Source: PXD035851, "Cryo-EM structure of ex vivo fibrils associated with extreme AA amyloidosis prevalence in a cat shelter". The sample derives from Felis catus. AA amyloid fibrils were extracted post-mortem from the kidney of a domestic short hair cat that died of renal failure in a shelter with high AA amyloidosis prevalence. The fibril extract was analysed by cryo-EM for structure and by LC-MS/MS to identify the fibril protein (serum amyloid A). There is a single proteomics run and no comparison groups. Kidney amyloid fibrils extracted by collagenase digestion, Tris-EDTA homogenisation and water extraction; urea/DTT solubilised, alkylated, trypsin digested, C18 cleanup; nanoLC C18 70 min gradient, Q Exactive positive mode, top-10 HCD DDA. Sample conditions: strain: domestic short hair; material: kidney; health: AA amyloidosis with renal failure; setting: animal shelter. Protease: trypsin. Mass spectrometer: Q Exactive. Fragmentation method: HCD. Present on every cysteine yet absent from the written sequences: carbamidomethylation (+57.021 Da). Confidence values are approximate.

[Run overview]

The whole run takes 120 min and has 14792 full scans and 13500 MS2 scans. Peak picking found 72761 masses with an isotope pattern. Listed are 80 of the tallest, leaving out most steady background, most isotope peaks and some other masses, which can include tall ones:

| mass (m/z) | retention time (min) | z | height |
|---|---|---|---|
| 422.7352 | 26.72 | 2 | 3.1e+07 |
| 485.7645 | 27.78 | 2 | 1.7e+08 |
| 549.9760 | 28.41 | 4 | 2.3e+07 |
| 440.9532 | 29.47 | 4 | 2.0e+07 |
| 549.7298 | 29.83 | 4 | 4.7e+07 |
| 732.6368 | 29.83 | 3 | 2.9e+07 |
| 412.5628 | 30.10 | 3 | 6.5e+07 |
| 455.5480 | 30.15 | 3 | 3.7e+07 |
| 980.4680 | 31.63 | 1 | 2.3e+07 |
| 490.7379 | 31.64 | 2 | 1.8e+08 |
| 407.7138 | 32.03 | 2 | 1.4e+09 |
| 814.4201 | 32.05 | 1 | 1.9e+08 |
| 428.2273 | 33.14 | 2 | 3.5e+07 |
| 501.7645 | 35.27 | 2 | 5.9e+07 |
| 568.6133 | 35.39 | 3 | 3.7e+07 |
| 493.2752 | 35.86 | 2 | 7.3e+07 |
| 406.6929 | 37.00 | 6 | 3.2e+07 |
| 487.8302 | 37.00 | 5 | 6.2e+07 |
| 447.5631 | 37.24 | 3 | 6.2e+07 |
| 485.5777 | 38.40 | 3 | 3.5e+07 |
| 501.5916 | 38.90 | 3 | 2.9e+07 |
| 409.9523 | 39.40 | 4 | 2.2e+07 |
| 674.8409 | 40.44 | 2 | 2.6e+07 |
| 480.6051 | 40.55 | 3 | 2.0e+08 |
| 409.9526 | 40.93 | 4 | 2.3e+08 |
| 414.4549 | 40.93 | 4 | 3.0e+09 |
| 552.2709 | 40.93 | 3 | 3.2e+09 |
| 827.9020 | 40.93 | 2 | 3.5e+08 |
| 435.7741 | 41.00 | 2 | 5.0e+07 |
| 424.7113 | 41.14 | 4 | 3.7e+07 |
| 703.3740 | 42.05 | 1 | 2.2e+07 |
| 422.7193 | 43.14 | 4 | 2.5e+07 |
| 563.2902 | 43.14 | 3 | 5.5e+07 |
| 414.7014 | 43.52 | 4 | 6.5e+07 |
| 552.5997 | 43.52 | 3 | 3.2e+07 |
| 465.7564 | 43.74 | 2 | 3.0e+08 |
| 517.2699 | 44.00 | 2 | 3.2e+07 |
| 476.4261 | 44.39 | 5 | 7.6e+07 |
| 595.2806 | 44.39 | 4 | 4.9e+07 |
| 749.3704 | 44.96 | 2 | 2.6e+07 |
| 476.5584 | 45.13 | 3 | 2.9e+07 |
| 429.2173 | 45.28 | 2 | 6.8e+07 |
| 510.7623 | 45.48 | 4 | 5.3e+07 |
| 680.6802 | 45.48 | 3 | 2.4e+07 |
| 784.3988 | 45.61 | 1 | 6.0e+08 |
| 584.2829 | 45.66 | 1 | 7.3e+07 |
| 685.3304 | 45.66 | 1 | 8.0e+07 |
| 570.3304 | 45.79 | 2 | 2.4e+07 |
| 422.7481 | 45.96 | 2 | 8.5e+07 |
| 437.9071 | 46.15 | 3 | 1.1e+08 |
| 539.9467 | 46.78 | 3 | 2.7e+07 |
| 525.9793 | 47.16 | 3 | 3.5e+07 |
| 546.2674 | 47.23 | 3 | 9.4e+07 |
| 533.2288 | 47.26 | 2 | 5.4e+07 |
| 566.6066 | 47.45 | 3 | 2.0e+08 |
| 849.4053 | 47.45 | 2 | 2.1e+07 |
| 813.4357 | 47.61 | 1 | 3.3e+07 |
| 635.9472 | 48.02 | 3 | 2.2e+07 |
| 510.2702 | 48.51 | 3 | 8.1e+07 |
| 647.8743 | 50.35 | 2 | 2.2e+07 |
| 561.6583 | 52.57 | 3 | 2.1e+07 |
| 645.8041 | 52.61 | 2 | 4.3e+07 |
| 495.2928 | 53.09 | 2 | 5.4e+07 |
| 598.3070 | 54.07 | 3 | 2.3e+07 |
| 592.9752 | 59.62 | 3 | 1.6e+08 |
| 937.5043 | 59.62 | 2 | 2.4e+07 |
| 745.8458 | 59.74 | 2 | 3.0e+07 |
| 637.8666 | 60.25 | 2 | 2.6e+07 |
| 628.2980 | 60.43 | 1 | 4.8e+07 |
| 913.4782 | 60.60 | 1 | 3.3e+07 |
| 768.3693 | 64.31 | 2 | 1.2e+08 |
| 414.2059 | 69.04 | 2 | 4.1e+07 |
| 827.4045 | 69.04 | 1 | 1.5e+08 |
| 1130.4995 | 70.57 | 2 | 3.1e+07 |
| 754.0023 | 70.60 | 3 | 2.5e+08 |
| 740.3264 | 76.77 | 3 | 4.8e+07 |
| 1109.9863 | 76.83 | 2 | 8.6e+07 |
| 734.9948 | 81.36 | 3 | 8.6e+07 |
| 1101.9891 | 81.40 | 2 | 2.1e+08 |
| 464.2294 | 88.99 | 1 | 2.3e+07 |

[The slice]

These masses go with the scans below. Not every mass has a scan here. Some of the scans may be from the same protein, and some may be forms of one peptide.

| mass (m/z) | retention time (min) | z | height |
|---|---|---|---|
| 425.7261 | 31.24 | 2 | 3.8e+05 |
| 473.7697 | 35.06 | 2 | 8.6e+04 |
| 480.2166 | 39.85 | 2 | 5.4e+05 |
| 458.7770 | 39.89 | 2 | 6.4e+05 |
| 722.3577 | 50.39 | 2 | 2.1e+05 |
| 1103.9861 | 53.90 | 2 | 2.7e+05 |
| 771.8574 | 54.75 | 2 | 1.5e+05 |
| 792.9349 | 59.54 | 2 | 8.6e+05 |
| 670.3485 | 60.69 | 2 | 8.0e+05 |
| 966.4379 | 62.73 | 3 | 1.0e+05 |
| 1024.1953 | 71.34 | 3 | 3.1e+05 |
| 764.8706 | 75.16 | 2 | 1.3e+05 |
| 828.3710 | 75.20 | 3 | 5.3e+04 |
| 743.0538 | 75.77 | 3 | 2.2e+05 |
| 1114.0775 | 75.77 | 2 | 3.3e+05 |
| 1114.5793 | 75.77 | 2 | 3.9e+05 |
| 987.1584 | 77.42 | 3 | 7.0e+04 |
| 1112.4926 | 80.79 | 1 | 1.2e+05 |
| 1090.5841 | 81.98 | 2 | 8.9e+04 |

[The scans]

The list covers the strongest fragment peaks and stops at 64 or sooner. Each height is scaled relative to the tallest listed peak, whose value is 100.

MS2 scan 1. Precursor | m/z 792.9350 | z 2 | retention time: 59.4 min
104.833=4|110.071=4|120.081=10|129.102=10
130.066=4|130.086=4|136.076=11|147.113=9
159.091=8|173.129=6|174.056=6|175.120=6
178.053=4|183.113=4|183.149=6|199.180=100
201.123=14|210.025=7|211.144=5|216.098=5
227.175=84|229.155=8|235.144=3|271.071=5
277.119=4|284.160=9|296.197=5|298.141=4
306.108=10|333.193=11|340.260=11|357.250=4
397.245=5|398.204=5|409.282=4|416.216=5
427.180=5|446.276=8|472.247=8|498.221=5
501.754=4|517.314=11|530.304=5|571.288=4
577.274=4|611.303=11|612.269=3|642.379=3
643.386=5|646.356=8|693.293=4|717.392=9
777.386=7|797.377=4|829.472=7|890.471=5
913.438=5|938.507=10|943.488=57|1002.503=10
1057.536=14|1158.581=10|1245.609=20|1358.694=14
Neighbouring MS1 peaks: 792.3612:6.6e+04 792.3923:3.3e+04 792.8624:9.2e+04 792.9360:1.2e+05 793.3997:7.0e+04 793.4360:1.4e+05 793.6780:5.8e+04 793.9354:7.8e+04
Possible sequences:
1. LILSTNPEAEALWK (firm, 99%)
Ion assignments:
mz,ion
147.113,y1
333.193,y2
446.276,y3
517.314,y4
646.356,y5
717.392,y6
943.488,y8
472.247,y8++
1057.536,y9
1158.581,y10
1245.609,y11
1358.694,y12
227.175,b2
340.260,b3
642.379,b6
129.102,y1-H2O
130.086,y1-NH3
409.282,b4-H2O
199.180,a2
173.129,int(LS-CO)
183.113,int(LS-H2O)
201.123,int(LS)
216.098,int(TN)
298.141,int(PEA)
416.216,int(LSTN)
427.180,int(PEAE)
498.221,int(PEAEA)
611.303,int(PEAEAL)
159.091,immonium W

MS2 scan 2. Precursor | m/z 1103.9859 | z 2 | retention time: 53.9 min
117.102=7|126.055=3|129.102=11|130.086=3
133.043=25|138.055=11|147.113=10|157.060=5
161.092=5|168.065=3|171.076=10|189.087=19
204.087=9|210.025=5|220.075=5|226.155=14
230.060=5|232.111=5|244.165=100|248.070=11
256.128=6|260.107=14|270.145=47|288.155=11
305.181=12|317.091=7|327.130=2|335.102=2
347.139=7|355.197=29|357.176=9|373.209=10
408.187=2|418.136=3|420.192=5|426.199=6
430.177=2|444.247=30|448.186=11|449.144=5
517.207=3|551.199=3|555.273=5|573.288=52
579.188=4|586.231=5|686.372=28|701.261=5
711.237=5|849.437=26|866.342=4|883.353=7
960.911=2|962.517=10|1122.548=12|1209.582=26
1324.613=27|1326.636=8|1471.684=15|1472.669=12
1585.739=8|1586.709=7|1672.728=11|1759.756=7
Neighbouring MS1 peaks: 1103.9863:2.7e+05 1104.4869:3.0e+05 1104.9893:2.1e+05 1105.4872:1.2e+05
Possible sequences:
1. TSVCSSNFDSCLYIEAEPK (firm, 99%)
Ion assignments:
mz,ion
147.113,y1
244.165,y2
373.209,y3
444.247,y4
573.288,y5
686.372,y6
849.437,y7
962.517,y8
1122.548,y9
1209.582,y10
1324.613,y11
1471.684,y12
1585.739,y13
189.087,b2
288.155,b3
448.186,b4
883.353,b8
129.102,y1-H2O
130.086,y1-NH3
226.155,y2-H2O
355.197,y3-H2O
555.273,y5-H2O
171.076,b2-H2O
270.145,b3-H2O
430.177,b4-H2O
517.207,b5-H2O
866.342,b8-NH3
161.092,a2
420.192,a4
220.075,int(CS-CO)
230.060,int(CS-H2O)
232.111,int(VC-CO)
248.070,int(CS)
260.107,int(VC)
317.091,int(CSS-H2O)
335.102,int(CSS)
347.139,int(SVC)
449.144,int(CSSN)
133.043,immonium C(cam)

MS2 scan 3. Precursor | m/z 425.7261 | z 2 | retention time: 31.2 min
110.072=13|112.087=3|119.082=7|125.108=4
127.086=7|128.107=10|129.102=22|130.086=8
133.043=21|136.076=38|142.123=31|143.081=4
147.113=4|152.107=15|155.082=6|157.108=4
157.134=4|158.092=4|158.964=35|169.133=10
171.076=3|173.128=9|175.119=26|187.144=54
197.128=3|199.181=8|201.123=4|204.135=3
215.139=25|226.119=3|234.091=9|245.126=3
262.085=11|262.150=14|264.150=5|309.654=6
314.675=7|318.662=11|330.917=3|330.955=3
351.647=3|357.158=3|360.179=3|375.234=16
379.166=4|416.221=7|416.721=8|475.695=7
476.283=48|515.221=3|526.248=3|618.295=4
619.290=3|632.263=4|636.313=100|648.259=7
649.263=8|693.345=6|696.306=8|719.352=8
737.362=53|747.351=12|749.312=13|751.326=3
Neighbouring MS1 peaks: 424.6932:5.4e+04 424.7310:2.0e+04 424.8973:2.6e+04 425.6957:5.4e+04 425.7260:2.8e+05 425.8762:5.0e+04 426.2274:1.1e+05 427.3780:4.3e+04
Possible sequences:
1. LTCTLSR (firm, 99%)
Ion assignments:
mz,ion
175.119,y1
262.150,y2
375.234,y3
476.283,y4
636.313,y5
318.662,y5++
737.362,y6
215.139,b2
157.108,y1-H2O
158.092,y1-NH3
245.126,y2-NH3
619.290,y5-NH3
309.654,y5-H2O++
719.352,y6-H2O
360.179,y6-H2O++
197.128,b2-H2O
357.158,b3-H2O
187.144,a2
416.721,precursor-H2O++
173.128,int(LS-CO)
201.123,int(LS)
234.091,int(TC-CO)
262.085,int(TC)
112.087,immonium R-NH3
133.043,immonium C(cam)

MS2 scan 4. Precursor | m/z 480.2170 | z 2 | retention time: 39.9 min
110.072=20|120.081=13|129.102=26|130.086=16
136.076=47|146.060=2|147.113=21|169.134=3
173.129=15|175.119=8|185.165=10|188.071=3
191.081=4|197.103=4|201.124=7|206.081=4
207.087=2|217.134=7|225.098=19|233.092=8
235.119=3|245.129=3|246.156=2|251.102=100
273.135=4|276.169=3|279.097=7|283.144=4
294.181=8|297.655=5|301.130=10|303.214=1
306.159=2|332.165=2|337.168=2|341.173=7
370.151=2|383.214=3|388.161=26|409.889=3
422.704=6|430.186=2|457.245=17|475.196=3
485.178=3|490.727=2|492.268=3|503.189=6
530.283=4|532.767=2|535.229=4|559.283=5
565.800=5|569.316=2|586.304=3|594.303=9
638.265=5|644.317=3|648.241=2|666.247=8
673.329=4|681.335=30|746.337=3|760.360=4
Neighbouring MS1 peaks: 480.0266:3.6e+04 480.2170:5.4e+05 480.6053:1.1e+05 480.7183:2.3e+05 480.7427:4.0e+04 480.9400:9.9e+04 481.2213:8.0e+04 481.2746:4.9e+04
Possible sequences:
1. DYSHYFK (tentative, 45%)
2. DYSHFYK (speculative, 30%)
The peaks leave doubt about the order of one residue pair.
Ion assignments under the best match:
mz,ion
147.113,y1
294.181,y2
457.245,y3
594.303,y4
297.655,y4++
681.335,y5
341.173,y5++
422.704,y6++
279.097,b2
503.189,b4
666.247,b5
129.102,y1-H2O
130.086,y1-NH3
276.169,y2-H2O
332.165,y5-H2O++
485.178,b4-H2O
648.241,b5-H2O
251.102,a2
475.196,a4
197.103,int(SH-CO)
207.087,int(SH-H2O)
225.098,int(SH)
273.135,int(HY-CO)
301.130,int(HY)
370.151,int(YSH-H2O)
388.161,int(YSH)
535.229,int(SHYF)
110.072,immonium H
120.081,immonium F
136.076,immonium Y

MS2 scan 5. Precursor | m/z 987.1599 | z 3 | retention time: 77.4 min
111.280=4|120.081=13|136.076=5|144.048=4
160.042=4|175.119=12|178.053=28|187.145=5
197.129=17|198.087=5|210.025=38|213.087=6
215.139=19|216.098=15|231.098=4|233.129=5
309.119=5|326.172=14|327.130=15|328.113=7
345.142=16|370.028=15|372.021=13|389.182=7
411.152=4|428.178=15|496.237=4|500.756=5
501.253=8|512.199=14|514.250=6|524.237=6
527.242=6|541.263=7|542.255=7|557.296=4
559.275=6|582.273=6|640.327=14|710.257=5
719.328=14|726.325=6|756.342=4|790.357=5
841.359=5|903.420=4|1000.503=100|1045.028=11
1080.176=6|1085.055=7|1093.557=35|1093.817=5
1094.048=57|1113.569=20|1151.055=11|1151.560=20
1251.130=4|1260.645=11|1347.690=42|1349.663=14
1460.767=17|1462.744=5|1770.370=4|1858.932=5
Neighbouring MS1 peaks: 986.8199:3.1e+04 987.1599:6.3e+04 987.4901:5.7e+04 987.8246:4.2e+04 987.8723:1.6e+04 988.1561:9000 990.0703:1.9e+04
Possible sequences:
1. ITENTVDPSPDDTLISFLPLAHMFER via the M+1 peak (firm, 99%)
Ion assignments:
mz,ion
175.119,y1
582.273,y4
719.328,y5
790.357,y6
1000.503,y8
500.756,y8++
1113.569,y9
557.296,y9++
1260.645,y10
1347.690,y11
1460.767,y12
1045.028,y18++
1093.557,y19++
1151.055,y20++
1251.130,y22++
215.139,b2
559.275,b5
1085.055,y19-NH3++
197.129,b2-H2O
326.172,b3-H2O
541.263,b5-H2O
542.255,b5-NH3
640.327,b6-H2O
756.342,b7-NH3
187.145,a2
198.087,int(NT-H2O)
213.087,int(DP)
216.098,int(NT)
231.098,int(TE)
327.130,int(TEN-H2O)
328.113,int(PDD)
345.142,int(TEN)
512.199,int(PSPDD)
120.081,immonium F
501.253,y8++ isotope
1151.560,y20++ isotope

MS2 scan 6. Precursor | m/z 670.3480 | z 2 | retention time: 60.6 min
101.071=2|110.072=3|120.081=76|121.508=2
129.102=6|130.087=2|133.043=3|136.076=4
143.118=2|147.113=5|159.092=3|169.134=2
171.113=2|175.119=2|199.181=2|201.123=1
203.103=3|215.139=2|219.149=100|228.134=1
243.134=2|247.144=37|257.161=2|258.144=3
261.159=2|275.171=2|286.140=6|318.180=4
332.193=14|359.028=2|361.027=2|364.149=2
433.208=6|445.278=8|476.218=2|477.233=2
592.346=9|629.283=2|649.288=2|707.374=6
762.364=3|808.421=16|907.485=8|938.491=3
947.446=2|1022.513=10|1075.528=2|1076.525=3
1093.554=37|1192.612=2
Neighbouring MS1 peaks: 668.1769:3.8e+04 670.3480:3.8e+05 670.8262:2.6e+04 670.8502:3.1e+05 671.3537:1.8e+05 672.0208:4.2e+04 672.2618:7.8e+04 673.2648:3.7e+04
Possible sequences:
1. FVADVTDFLGQK (firm, 99%)
Ion assignments:
mz,ion
147.113,y1
275.171,y2
332.193,y3
445.278,y4
592.346,y5
707.374,y6
808.421,y7
907.485,y8
1022.513,y9
1093.554,y10
1192.612,y11
247.144,b2
318.180,b3
433.208,b4
129.102,y1-H2O
130.087,y1-NH3
257.161,y2-H2O
258.144,y2-NH3
1076.525,y10-NH3
219.149,a2
143.118,int(VA-CO)
171.113,int(VA)
201.123,int(VT)
261.159,int(FL)
286.140,int(VAD)
364.149,int(TDF)
477.233,int(TDFL)
101.071,immonium Q
120.081,immonium F

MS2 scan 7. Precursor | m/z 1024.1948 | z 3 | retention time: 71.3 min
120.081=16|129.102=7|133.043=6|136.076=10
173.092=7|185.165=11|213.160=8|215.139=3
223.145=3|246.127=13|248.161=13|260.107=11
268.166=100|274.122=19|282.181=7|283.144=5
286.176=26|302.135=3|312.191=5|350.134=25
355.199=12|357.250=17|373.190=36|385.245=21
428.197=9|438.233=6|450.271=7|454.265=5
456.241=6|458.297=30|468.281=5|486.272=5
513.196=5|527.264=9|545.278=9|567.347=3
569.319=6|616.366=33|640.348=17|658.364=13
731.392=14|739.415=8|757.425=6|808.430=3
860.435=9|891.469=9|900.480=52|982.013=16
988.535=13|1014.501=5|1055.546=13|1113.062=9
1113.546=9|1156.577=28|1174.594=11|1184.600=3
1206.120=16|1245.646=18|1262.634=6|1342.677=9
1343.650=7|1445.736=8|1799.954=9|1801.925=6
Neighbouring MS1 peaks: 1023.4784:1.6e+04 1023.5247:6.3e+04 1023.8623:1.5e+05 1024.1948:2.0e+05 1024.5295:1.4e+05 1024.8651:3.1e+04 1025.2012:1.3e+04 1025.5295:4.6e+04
Possible sequences:
1. ATLVCLVSDFYPSGLTVAWKEDGTPITK via the M+2 peak (firm, 99%)
Ion assignments:
mz,ion
248.161,y2
458.297,y4
616.366,y6
731.392,y7
860.435,y8
988.535,y9
1245.646,y11
808.430,y15++
1799.954,y17
900.480,y17++
982.013,y18++
1055.546,y19++
1113.062,y20++
1156.577,y21++
1206.120,y22++
1342.677,y24++
173.092,b2
286.176,b3
385.245,b4
545.278,b5
658.364,b6
757.425,b7
129.102,y1-H2O
891.469,y17-H2O++
268.166,b3-H2O
527.264,b5-H2O
640.348,b6-H2O
739.415,b7-H2O
357.250,a4
185.165,int(LV-CO)
213.160,int(LV)
215.139,int(TL)
246.127,int(CL-CO)
260.107,int(VC)
274.122,int(CL)
302.135,int(VSD)
312.191,int(TPI)
350.134,int(SDF)
355.199,int(PSGL)
373.190,int(LVC)
486.272,int(LVCL)
513.196,int(SDFY)
120.081,immonium F
133.043,immonium C(cam)
136.076,immonium Y

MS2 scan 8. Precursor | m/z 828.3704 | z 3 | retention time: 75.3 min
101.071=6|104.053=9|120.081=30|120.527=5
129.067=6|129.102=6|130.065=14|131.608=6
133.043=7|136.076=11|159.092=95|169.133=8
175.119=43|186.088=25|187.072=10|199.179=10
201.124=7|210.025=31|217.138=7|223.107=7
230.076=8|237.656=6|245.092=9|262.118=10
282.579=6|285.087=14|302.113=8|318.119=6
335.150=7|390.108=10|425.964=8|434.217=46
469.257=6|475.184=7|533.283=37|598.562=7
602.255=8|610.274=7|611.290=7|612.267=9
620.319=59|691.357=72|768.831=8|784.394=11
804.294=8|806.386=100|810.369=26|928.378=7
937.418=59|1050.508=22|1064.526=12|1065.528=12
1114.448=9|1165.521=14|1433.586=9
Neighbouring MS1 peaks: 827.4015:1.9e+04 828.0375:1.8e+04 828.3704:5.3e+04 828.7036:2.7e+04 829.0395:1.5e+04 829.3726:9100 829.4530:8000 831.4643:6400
Possible sequences:
1. GQWGTVCDNLWDLMDASVVCR via the M+1 peak (firm, 98%)
Ion assignments:
mz,ion
175.119,y1
335.150,y2
434.217,y3
533.283,y4
620.319,y5
691.357,y6
806.386,y7
937.418,y8
1050.508,y9
1165.521,y10
186.088,b2
318.119,y2-NH3
611.290,b6-H2O
1114.448,b10-NH3
187.072,int(DA)
201.124,int(TV)
230.076,int(DN)
302.113,int(WD)
390.108,int(CDN)
475.184,int(DLMD)
101.071,immonium Q
104.053,immonium M
133.043,immonium C(cam)
159.092,immonium W

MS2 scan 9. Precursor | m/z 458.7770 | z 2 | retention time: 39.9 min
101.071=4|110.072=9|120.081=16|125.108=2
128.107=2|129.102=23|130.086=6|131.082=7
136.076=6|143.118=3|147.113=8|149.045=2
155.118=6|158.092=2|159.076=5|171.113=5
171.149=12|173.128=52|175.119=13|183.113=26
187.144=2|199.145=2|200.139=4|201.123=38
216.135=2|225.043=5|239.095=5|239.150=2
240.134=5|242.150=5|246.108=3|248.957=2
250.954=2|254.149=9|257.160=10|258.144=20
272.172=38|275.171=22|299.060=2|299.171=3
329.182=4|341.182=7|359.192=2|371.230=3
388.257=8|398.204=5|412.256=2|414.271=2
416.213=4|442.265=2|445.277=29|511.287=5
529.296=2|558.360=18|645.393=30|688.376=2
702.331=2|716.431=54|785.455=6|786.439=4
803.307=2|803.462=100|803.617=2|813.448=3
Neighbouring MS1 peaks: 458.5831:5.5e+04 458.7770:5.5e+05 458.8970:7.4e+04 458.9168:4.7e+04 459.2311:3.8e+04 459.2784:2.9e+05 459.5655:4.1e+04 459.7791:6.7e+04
Possible sequences:
1. ISASLGLQK (firm, 99%)
Ion assignments:
mz,ion
147.113,y1
275.171,y2
388.257,y3
445.277,y4
558.360,y5
645.393,y6
716.431,y7
803.462,y8
201.123,b2
359.192,b4
529.296,b6
129.102,y1-H2O
130.086,y1-NH3
257.160,y2-H2O
258.144,y2-NH3
371.230,y3-NH3
785.455,y8-H2O
786.439,y8-NH3
183.113,b2-H2O
254.149,b3-H2O
341.182,b4-H2O
511.287,b6-H2O
173.128,a2
131.082,int(SA-CO)
143.118,int(LG-CO)
159.076,int(SA)
171.113,int(LG)
242.150,int(LQ)
246.108,int(SAS)
299.171,int(GLQ)
329.182,int(ASLG)
412.256,int(LGLQ)
101.071,immonium Q

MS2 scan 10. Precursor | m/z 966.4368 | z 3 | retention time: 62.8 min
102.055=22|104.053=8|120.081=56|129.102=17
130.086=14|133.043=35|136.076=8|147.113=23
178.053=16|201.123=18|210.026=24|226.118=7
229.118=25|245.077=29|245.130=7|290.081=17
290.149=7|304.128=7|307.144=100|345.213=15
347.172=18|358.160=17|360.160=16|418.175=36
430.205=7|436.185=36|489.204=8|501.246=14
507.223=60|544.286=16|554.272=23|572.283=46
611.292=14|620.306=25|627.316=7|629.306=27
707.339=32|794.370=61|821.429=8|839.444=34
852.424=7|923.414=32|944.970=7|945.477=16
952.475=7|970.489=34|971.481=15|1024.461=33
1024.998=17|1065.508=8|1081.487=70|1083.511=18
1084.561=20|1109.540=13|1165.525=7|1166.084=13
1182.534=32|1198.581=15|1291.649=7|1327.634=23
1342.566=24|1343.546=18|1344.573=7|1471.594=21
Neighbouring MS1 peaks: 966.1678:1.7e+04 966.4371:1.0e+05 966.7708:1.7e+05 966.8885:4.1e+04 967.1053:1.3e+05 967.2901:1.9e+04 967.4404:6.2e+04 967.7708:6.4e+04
Possible sequences:
1. AAFGPGAGPIMLDEVECTGTESSLAECK (firm, 99%)
Ion assignments:
mz,ion
147.113,y1
307.144,y2
436.185,y3
507.223,y4
620.306,y5
707.339,y6
794.370,y7
923.414,y8
1024.461,y9
1081.487,y10
1182.534,y11
1342.566,y12
1471.594,y13
290.149,b3
347.172,b4
501.246,b6
572.283,b7
629.306,b8
839.444,b10
970.489,b11
1198.581,b13
1327.634,b14
129.102,y1-H2O
130.086,y1-NH3
418.175,y3-H2O
554.272,b7-H2O
611.292,b8-H2O
821.429,b10-H2O
952.475,b11-H2O
544.286,a7
201.123,int(SL)
226.118,int(PGA)
229.118,int(LD)
245.077,int(DE)
245.130,int(IM)
290.081,int(EC)
358.160,int(LDE)
360.160,int(MLD)
489.204,int(MLDE)
102.055,immonium E
104.053,immonium M
120.081,immonium F
133.043,immonium C(cam)

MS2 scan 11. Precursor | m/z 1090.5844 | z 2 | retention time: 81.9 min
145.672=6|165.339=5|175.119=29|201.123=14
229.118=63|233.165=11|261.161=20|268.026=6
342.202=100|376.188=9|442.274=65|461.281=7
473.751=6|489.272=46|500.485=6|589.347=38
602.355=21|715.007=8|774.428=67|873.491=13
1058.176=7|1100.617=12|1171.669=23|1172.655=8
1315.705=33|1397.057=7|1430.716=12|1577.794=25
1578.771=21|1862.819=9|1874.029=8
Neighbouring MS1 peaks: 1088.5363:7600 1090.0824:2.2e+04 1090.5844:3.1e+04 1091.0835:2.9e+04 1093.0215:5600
Possible sequences: unknown

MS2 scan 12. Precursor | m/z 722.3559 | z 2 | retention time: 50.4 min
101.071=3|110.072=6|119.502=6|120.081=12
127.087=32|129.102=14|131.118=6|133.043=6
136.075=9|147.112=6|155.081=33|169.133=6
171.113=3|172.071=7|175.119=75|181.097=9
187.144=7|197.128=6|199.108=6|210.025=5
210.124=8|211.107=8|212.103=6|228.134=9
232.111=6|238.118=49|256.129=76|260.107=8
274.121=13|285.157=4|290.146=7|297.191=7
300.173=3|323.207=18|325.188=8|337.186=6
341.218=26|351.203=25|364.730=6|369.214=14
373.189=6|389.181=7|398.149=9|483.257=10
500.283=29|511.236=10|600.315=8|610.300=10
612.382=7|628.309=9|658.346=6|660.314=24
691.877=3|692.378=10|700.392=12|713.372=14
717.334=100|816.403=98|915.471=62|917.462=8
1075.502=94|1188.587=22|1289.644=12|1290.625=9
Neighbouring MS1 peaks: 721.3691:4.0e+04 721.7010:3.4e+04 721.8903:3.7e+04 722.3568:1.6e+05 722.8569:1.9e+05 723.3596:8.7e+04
Possible sequences:
1. GPTLCVVGCPLDR (firm, 99%)
Ion assignments:
mz,ion
175.119,y1
290.146,y2
500.283,y4
660.314,y5
717.334,y6
816.403,y7
915.471,y8
1075.502,y9
1188.587,y10
1289.644,y11
155.081,b2
256.129,b3
369.214,b4
628.309,b6
483.257,y4-NH3
238.118,b3-H2O
351.203,b4-H2O
511.236,b5-H2O
610.300,b6-H2O
127.087,a2
228.134,a3
341.218,a4
600.315,a6
171.113,int(PT-CO)
181.097,int(PT-H2O)
199.108,int(PT)
232.111,int(CV-CO)
260.107,int(CV)
274.121,int(LC)
373.189,int(LCV)
133.043,immonium C(cam)

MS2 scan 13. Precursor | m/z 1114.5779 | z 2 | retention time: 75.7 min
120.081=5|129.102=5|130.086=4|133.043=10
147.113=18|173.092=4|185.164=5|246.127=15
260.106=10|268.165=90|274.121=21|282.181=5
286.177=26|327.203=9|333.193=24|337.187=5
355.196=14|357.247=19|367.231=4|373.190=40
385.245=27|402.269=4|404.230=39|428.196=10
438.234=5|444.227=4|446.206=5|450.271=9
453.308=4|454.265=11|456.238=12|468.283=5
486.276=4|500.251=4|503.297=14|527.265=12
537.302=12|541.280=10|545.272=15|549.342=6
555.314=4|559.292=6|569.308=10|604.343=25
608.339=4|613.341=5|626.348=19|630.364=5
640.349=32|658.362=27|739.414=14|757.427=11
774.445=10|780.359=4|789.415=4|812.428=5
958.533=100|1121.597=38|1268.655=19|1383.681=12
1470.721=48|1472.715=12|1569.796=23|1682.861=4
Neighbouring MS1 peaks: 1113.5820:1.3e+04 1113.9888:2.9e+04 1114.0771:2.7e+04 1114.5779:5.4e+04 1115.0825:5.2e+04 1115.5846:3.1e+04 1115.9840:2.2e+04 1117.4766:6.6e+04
Possible sequences:
1. ATLVCLVSDFYPSGLTVAWK via the M+1 peak (firm, 99%)
Ion assignments:
mz,ion
147.113,y1
333.193,y2
404.230,y3
503.297,y4
604.343,y5
774.445,y7
958.533,y9
1121.597,y10
1268.655,y11
1383.681,y12
1470.721,y13
1569.796,y14
1682.861,y15
173.092,b2
286.177,b3
385.245,b4
545.272,b5
658.362,b6
757.427,b7
129.102,y1-H2O
130.086,y1-NH3
486.276,y4-NH3
268.165,b3-H2O
367.231,b4-H2O
527.265,b5-H2O
640.349,b6-H2O
739.414,b7-H2O
357.247,a4
630.364,a6
246.127,int(CL-CO)
260.106,int(VC)
274.121,int(CL)
355.196,int(PSGL)
373.190,int(LVC)
555.314,int(PSGLTV)
120.081,immonium F
133.043,immonium C(cam)

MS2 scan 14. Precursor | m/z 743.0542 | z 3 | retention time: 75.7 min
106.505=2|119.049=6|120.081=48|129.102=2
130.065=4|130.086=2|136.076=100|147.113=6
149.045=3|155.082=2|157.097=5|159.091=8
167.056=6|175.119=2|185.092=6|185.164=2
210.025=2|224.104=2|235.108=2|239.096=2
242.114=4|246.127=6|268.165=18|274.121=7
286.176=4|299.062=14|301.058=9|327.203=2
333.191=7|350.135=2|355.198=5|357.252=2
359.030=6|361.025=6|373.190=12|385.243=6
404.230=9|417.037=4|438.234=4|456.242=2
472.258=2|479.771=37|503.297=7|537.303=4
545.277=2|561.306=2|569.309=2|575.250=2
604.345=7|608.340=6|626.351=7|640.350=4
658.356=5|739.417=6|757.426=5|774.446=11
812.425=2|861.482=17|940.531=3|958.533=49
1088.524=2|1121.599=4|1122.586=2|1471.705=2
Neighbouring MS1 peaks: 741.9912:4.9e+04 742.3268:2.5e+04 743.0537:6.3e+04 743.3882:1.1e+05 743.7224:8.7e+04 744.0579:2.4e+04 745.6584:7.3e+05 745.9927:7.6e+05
Possible sequences:
1. ATLVCLVSDFYPSGLTVAWK (firm, 99%)
Ion assignments:
mz,ion
147.113,y1
333.191,y2
404.230,y3
503.297,y4
604.345,y5
774.446,y7
861.482,y8
958.533,y9
479.771,y9++
1121.599,y10
561.306,y10++
286.176,b3
385.243,b4
545.277,b5
658.356,b6
757.426,b7
129.102,y1-H2O
130.086,y1-NH3
940.531,y9-H2O
155.082,b2-H2O
268.165,b3-H2O
640.350,b6-H2O
739.417,b7-H2O
357.252,a4
157.097,int(PS-CO)
185.092,int(PS)
224.104,int(PSG-H2O)
242.114,int(PSG)
246.127,int(CL-CO)
274.121,int(CL)
350.135,int(SDF)
355.198,int(PSGL)
373.190,int(LVC)
456.242,int(PSGLT)
472.258,int(VCLV)
120.081,immonium F
136.076,immonium Y
159.091,immonium W

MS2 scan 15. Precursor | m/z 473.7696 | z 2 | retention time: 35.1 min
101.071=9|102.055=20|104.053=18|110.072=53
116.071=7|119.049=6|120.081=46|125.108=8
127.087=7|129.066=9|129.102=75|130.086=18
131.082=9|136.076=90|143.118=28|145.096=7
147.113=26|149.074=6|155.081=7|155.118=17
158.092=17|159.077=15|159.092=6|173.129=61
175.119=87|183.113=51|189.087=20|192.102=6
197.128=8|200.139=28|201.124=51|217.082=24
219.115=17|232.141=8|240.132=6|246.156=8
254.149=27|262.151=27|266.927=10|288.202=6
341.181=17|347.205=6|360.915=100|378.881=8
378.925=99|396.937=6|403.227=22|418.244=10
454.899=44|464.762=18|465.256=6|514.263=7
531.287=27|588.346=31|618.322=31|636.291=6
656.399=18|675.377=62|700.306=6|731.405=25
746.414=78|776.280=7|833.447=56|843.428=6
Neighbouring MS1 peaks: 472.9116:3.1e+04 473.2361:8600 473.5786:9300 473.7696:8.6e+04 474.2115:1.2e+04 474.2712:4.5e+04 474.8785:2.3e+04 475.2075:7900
Possible sequences:
1. LSASLGATAR (firm, 99%)
Ion assignments:
mz,ion
175.119,y1
246.156,y2
347.205,y3
418.244,y4
588.346,y6
675.377,y7
746.414,y8
833.447,y9
201.124,b2
158.092,y1-NH3
183.113,b2-H2O
254.149,b3-H2O
341.181,b4-H2O
173.129,a2
464.762,precursor-H2O++
465.256,precursor-NH3++

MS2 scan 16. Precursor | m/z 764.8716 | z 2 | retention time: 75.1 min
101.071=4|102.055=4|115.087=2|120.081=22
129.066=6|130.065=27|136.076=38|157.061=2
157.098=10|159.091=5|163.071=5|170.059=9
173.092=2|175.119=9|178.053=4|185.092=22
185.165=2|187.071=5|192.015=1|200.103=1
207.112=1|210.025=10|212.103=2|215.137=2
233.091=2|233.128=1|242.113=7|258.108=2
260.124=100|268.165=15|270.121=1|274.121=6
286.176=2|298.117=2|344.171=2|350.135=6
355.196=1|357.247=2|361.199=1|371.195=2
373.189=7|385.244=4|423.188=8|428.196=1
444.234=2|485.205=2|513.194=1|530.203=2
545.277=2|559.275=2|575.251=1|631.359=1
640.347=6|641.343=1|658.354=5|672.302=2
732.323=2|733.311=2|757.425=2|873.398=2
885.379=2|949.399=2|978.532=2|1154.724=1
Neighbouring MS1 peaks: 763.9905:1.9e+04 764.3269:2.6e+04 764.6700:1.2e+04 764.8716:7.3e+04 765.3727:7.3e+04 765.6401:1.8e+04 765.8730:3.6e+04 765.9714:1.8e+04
Compared with scan 14, the neutral mass is about 698.41 Da lighter. The peaks in common include scan 14's b3, b4, b5, b6 and b7. Shifted by that mass: that scan's y8 to 163.071 (y2 here), y9 to 260.124 (y3 here), y10 to 423.188 (y4 here).
Possible sequences:
1. ATLVCLVSDFYPSG (firm, 99%)
Ion assignments:
mz,ion
163.071,y2
260.124,y3
423.188,y4
173.092,b2
286.176,b3
385.244,b4
545.277,b5
658.354,b6
757.425,b7
242.113,y3-H2O
268.165,b3-H2O
640.347,b6-H2O
357.247,a4
157.098,int(PS-CO)
185.092,int(PS)
215.137,int(TL)
274.121,int(CL)
350.135,int(SDF)
373.189,int(LVC)
513.194,int(SDFY)
120.081,immonium F
136.076,immonium Y

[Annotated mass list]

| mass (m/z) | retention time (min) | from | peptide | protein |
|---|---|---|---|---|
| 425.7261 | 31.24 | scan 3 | LTCTLSR | Ig lambda variable (A0A291NHC3) |
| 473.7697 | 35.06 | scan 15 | LSASLGATAR | Ig lambda variable (A0A291NHC3) |
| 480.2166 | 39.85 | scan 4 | DYSHYFK (only a guess) | - |
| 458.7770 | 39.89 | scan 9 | ISASLGLQK | MAC-inhibitory protein (A0ABI7Z3H5) |
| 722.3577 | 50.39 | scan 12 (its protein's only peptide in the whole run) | GPTLCVVGCPLDR | KCP (rests on one peptide) |
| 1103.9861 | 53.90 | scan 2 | TSVCSSNFDSCLYIEAEPK | MAC-inhibitory protein (A0ABI7Z3H5) |
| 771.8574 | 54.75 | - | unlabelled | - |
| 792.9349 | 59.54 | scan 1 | LILSTNPEAEALWK | LGALS3BP |
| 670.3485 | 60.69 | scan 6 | FVADVTDFLGQK | LGALS3BP |
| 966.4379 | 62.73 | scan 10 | AAFGPGAGPIMLDEVECTGTESSLAECK | LGALS3BP |
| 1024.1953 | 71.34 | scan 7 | ATLVCLVSDFYPSGLTVAWKEDGTPITK via the M+2 peak | Ig lambda variable (A0A291NHC3) |
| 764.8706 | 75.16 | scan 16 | ATLVCLVSDFYPSG | Ig lambda variable (A0A291NHC3) |
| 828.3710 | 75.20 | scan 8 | GQWGTVCDNLWDLMDASVVCR via the M+1 peak | LGALS3BP |
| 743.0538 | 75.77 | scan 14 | ATLVCLVSDFYPSGLTVAWK | Ig lambda variable (A0A291NHC3) |
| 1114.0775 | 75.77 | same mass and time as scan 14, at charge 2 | ATLVCLVSDFYPSGLTVAWK | Ig lambda variable (A0A291NHC3) |
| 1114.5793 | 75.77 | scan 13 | ATLVCLVSDFYPSGLTVAWK via the M+1 peak | Ig lambda variable (A0A291NHC3) |
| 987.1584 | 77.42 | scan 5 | ITENTVDPSPDDTLISFLPLAHMFER via the M+1 peak | ACSL1 |
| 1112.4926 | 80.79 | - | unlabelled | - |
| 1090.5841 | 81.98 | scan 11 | unlabelled | - |

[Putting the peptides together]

- Scans 1, 6, 8 and 10: 4 peptides of Galectin-3-binding protein (LGALS3BP, A0ABI7Y9R3). These scans cover residues 43-63, 77-104, 176-189 and 507-518 of its 562 residues.
- Scans 2 and 9: 2 peptides of MAC-inhibitory protein (A0ABI7Z3H5). These scans cover residues 41-59 and 76-84 of its 122 residues.
- Scans 3, 7, 13, 14, 15 and 16: 5 peptides of Ig lambda variable (A0A291NHC3). These scans cover residues 29-45 and 159-186 of its 197 residues.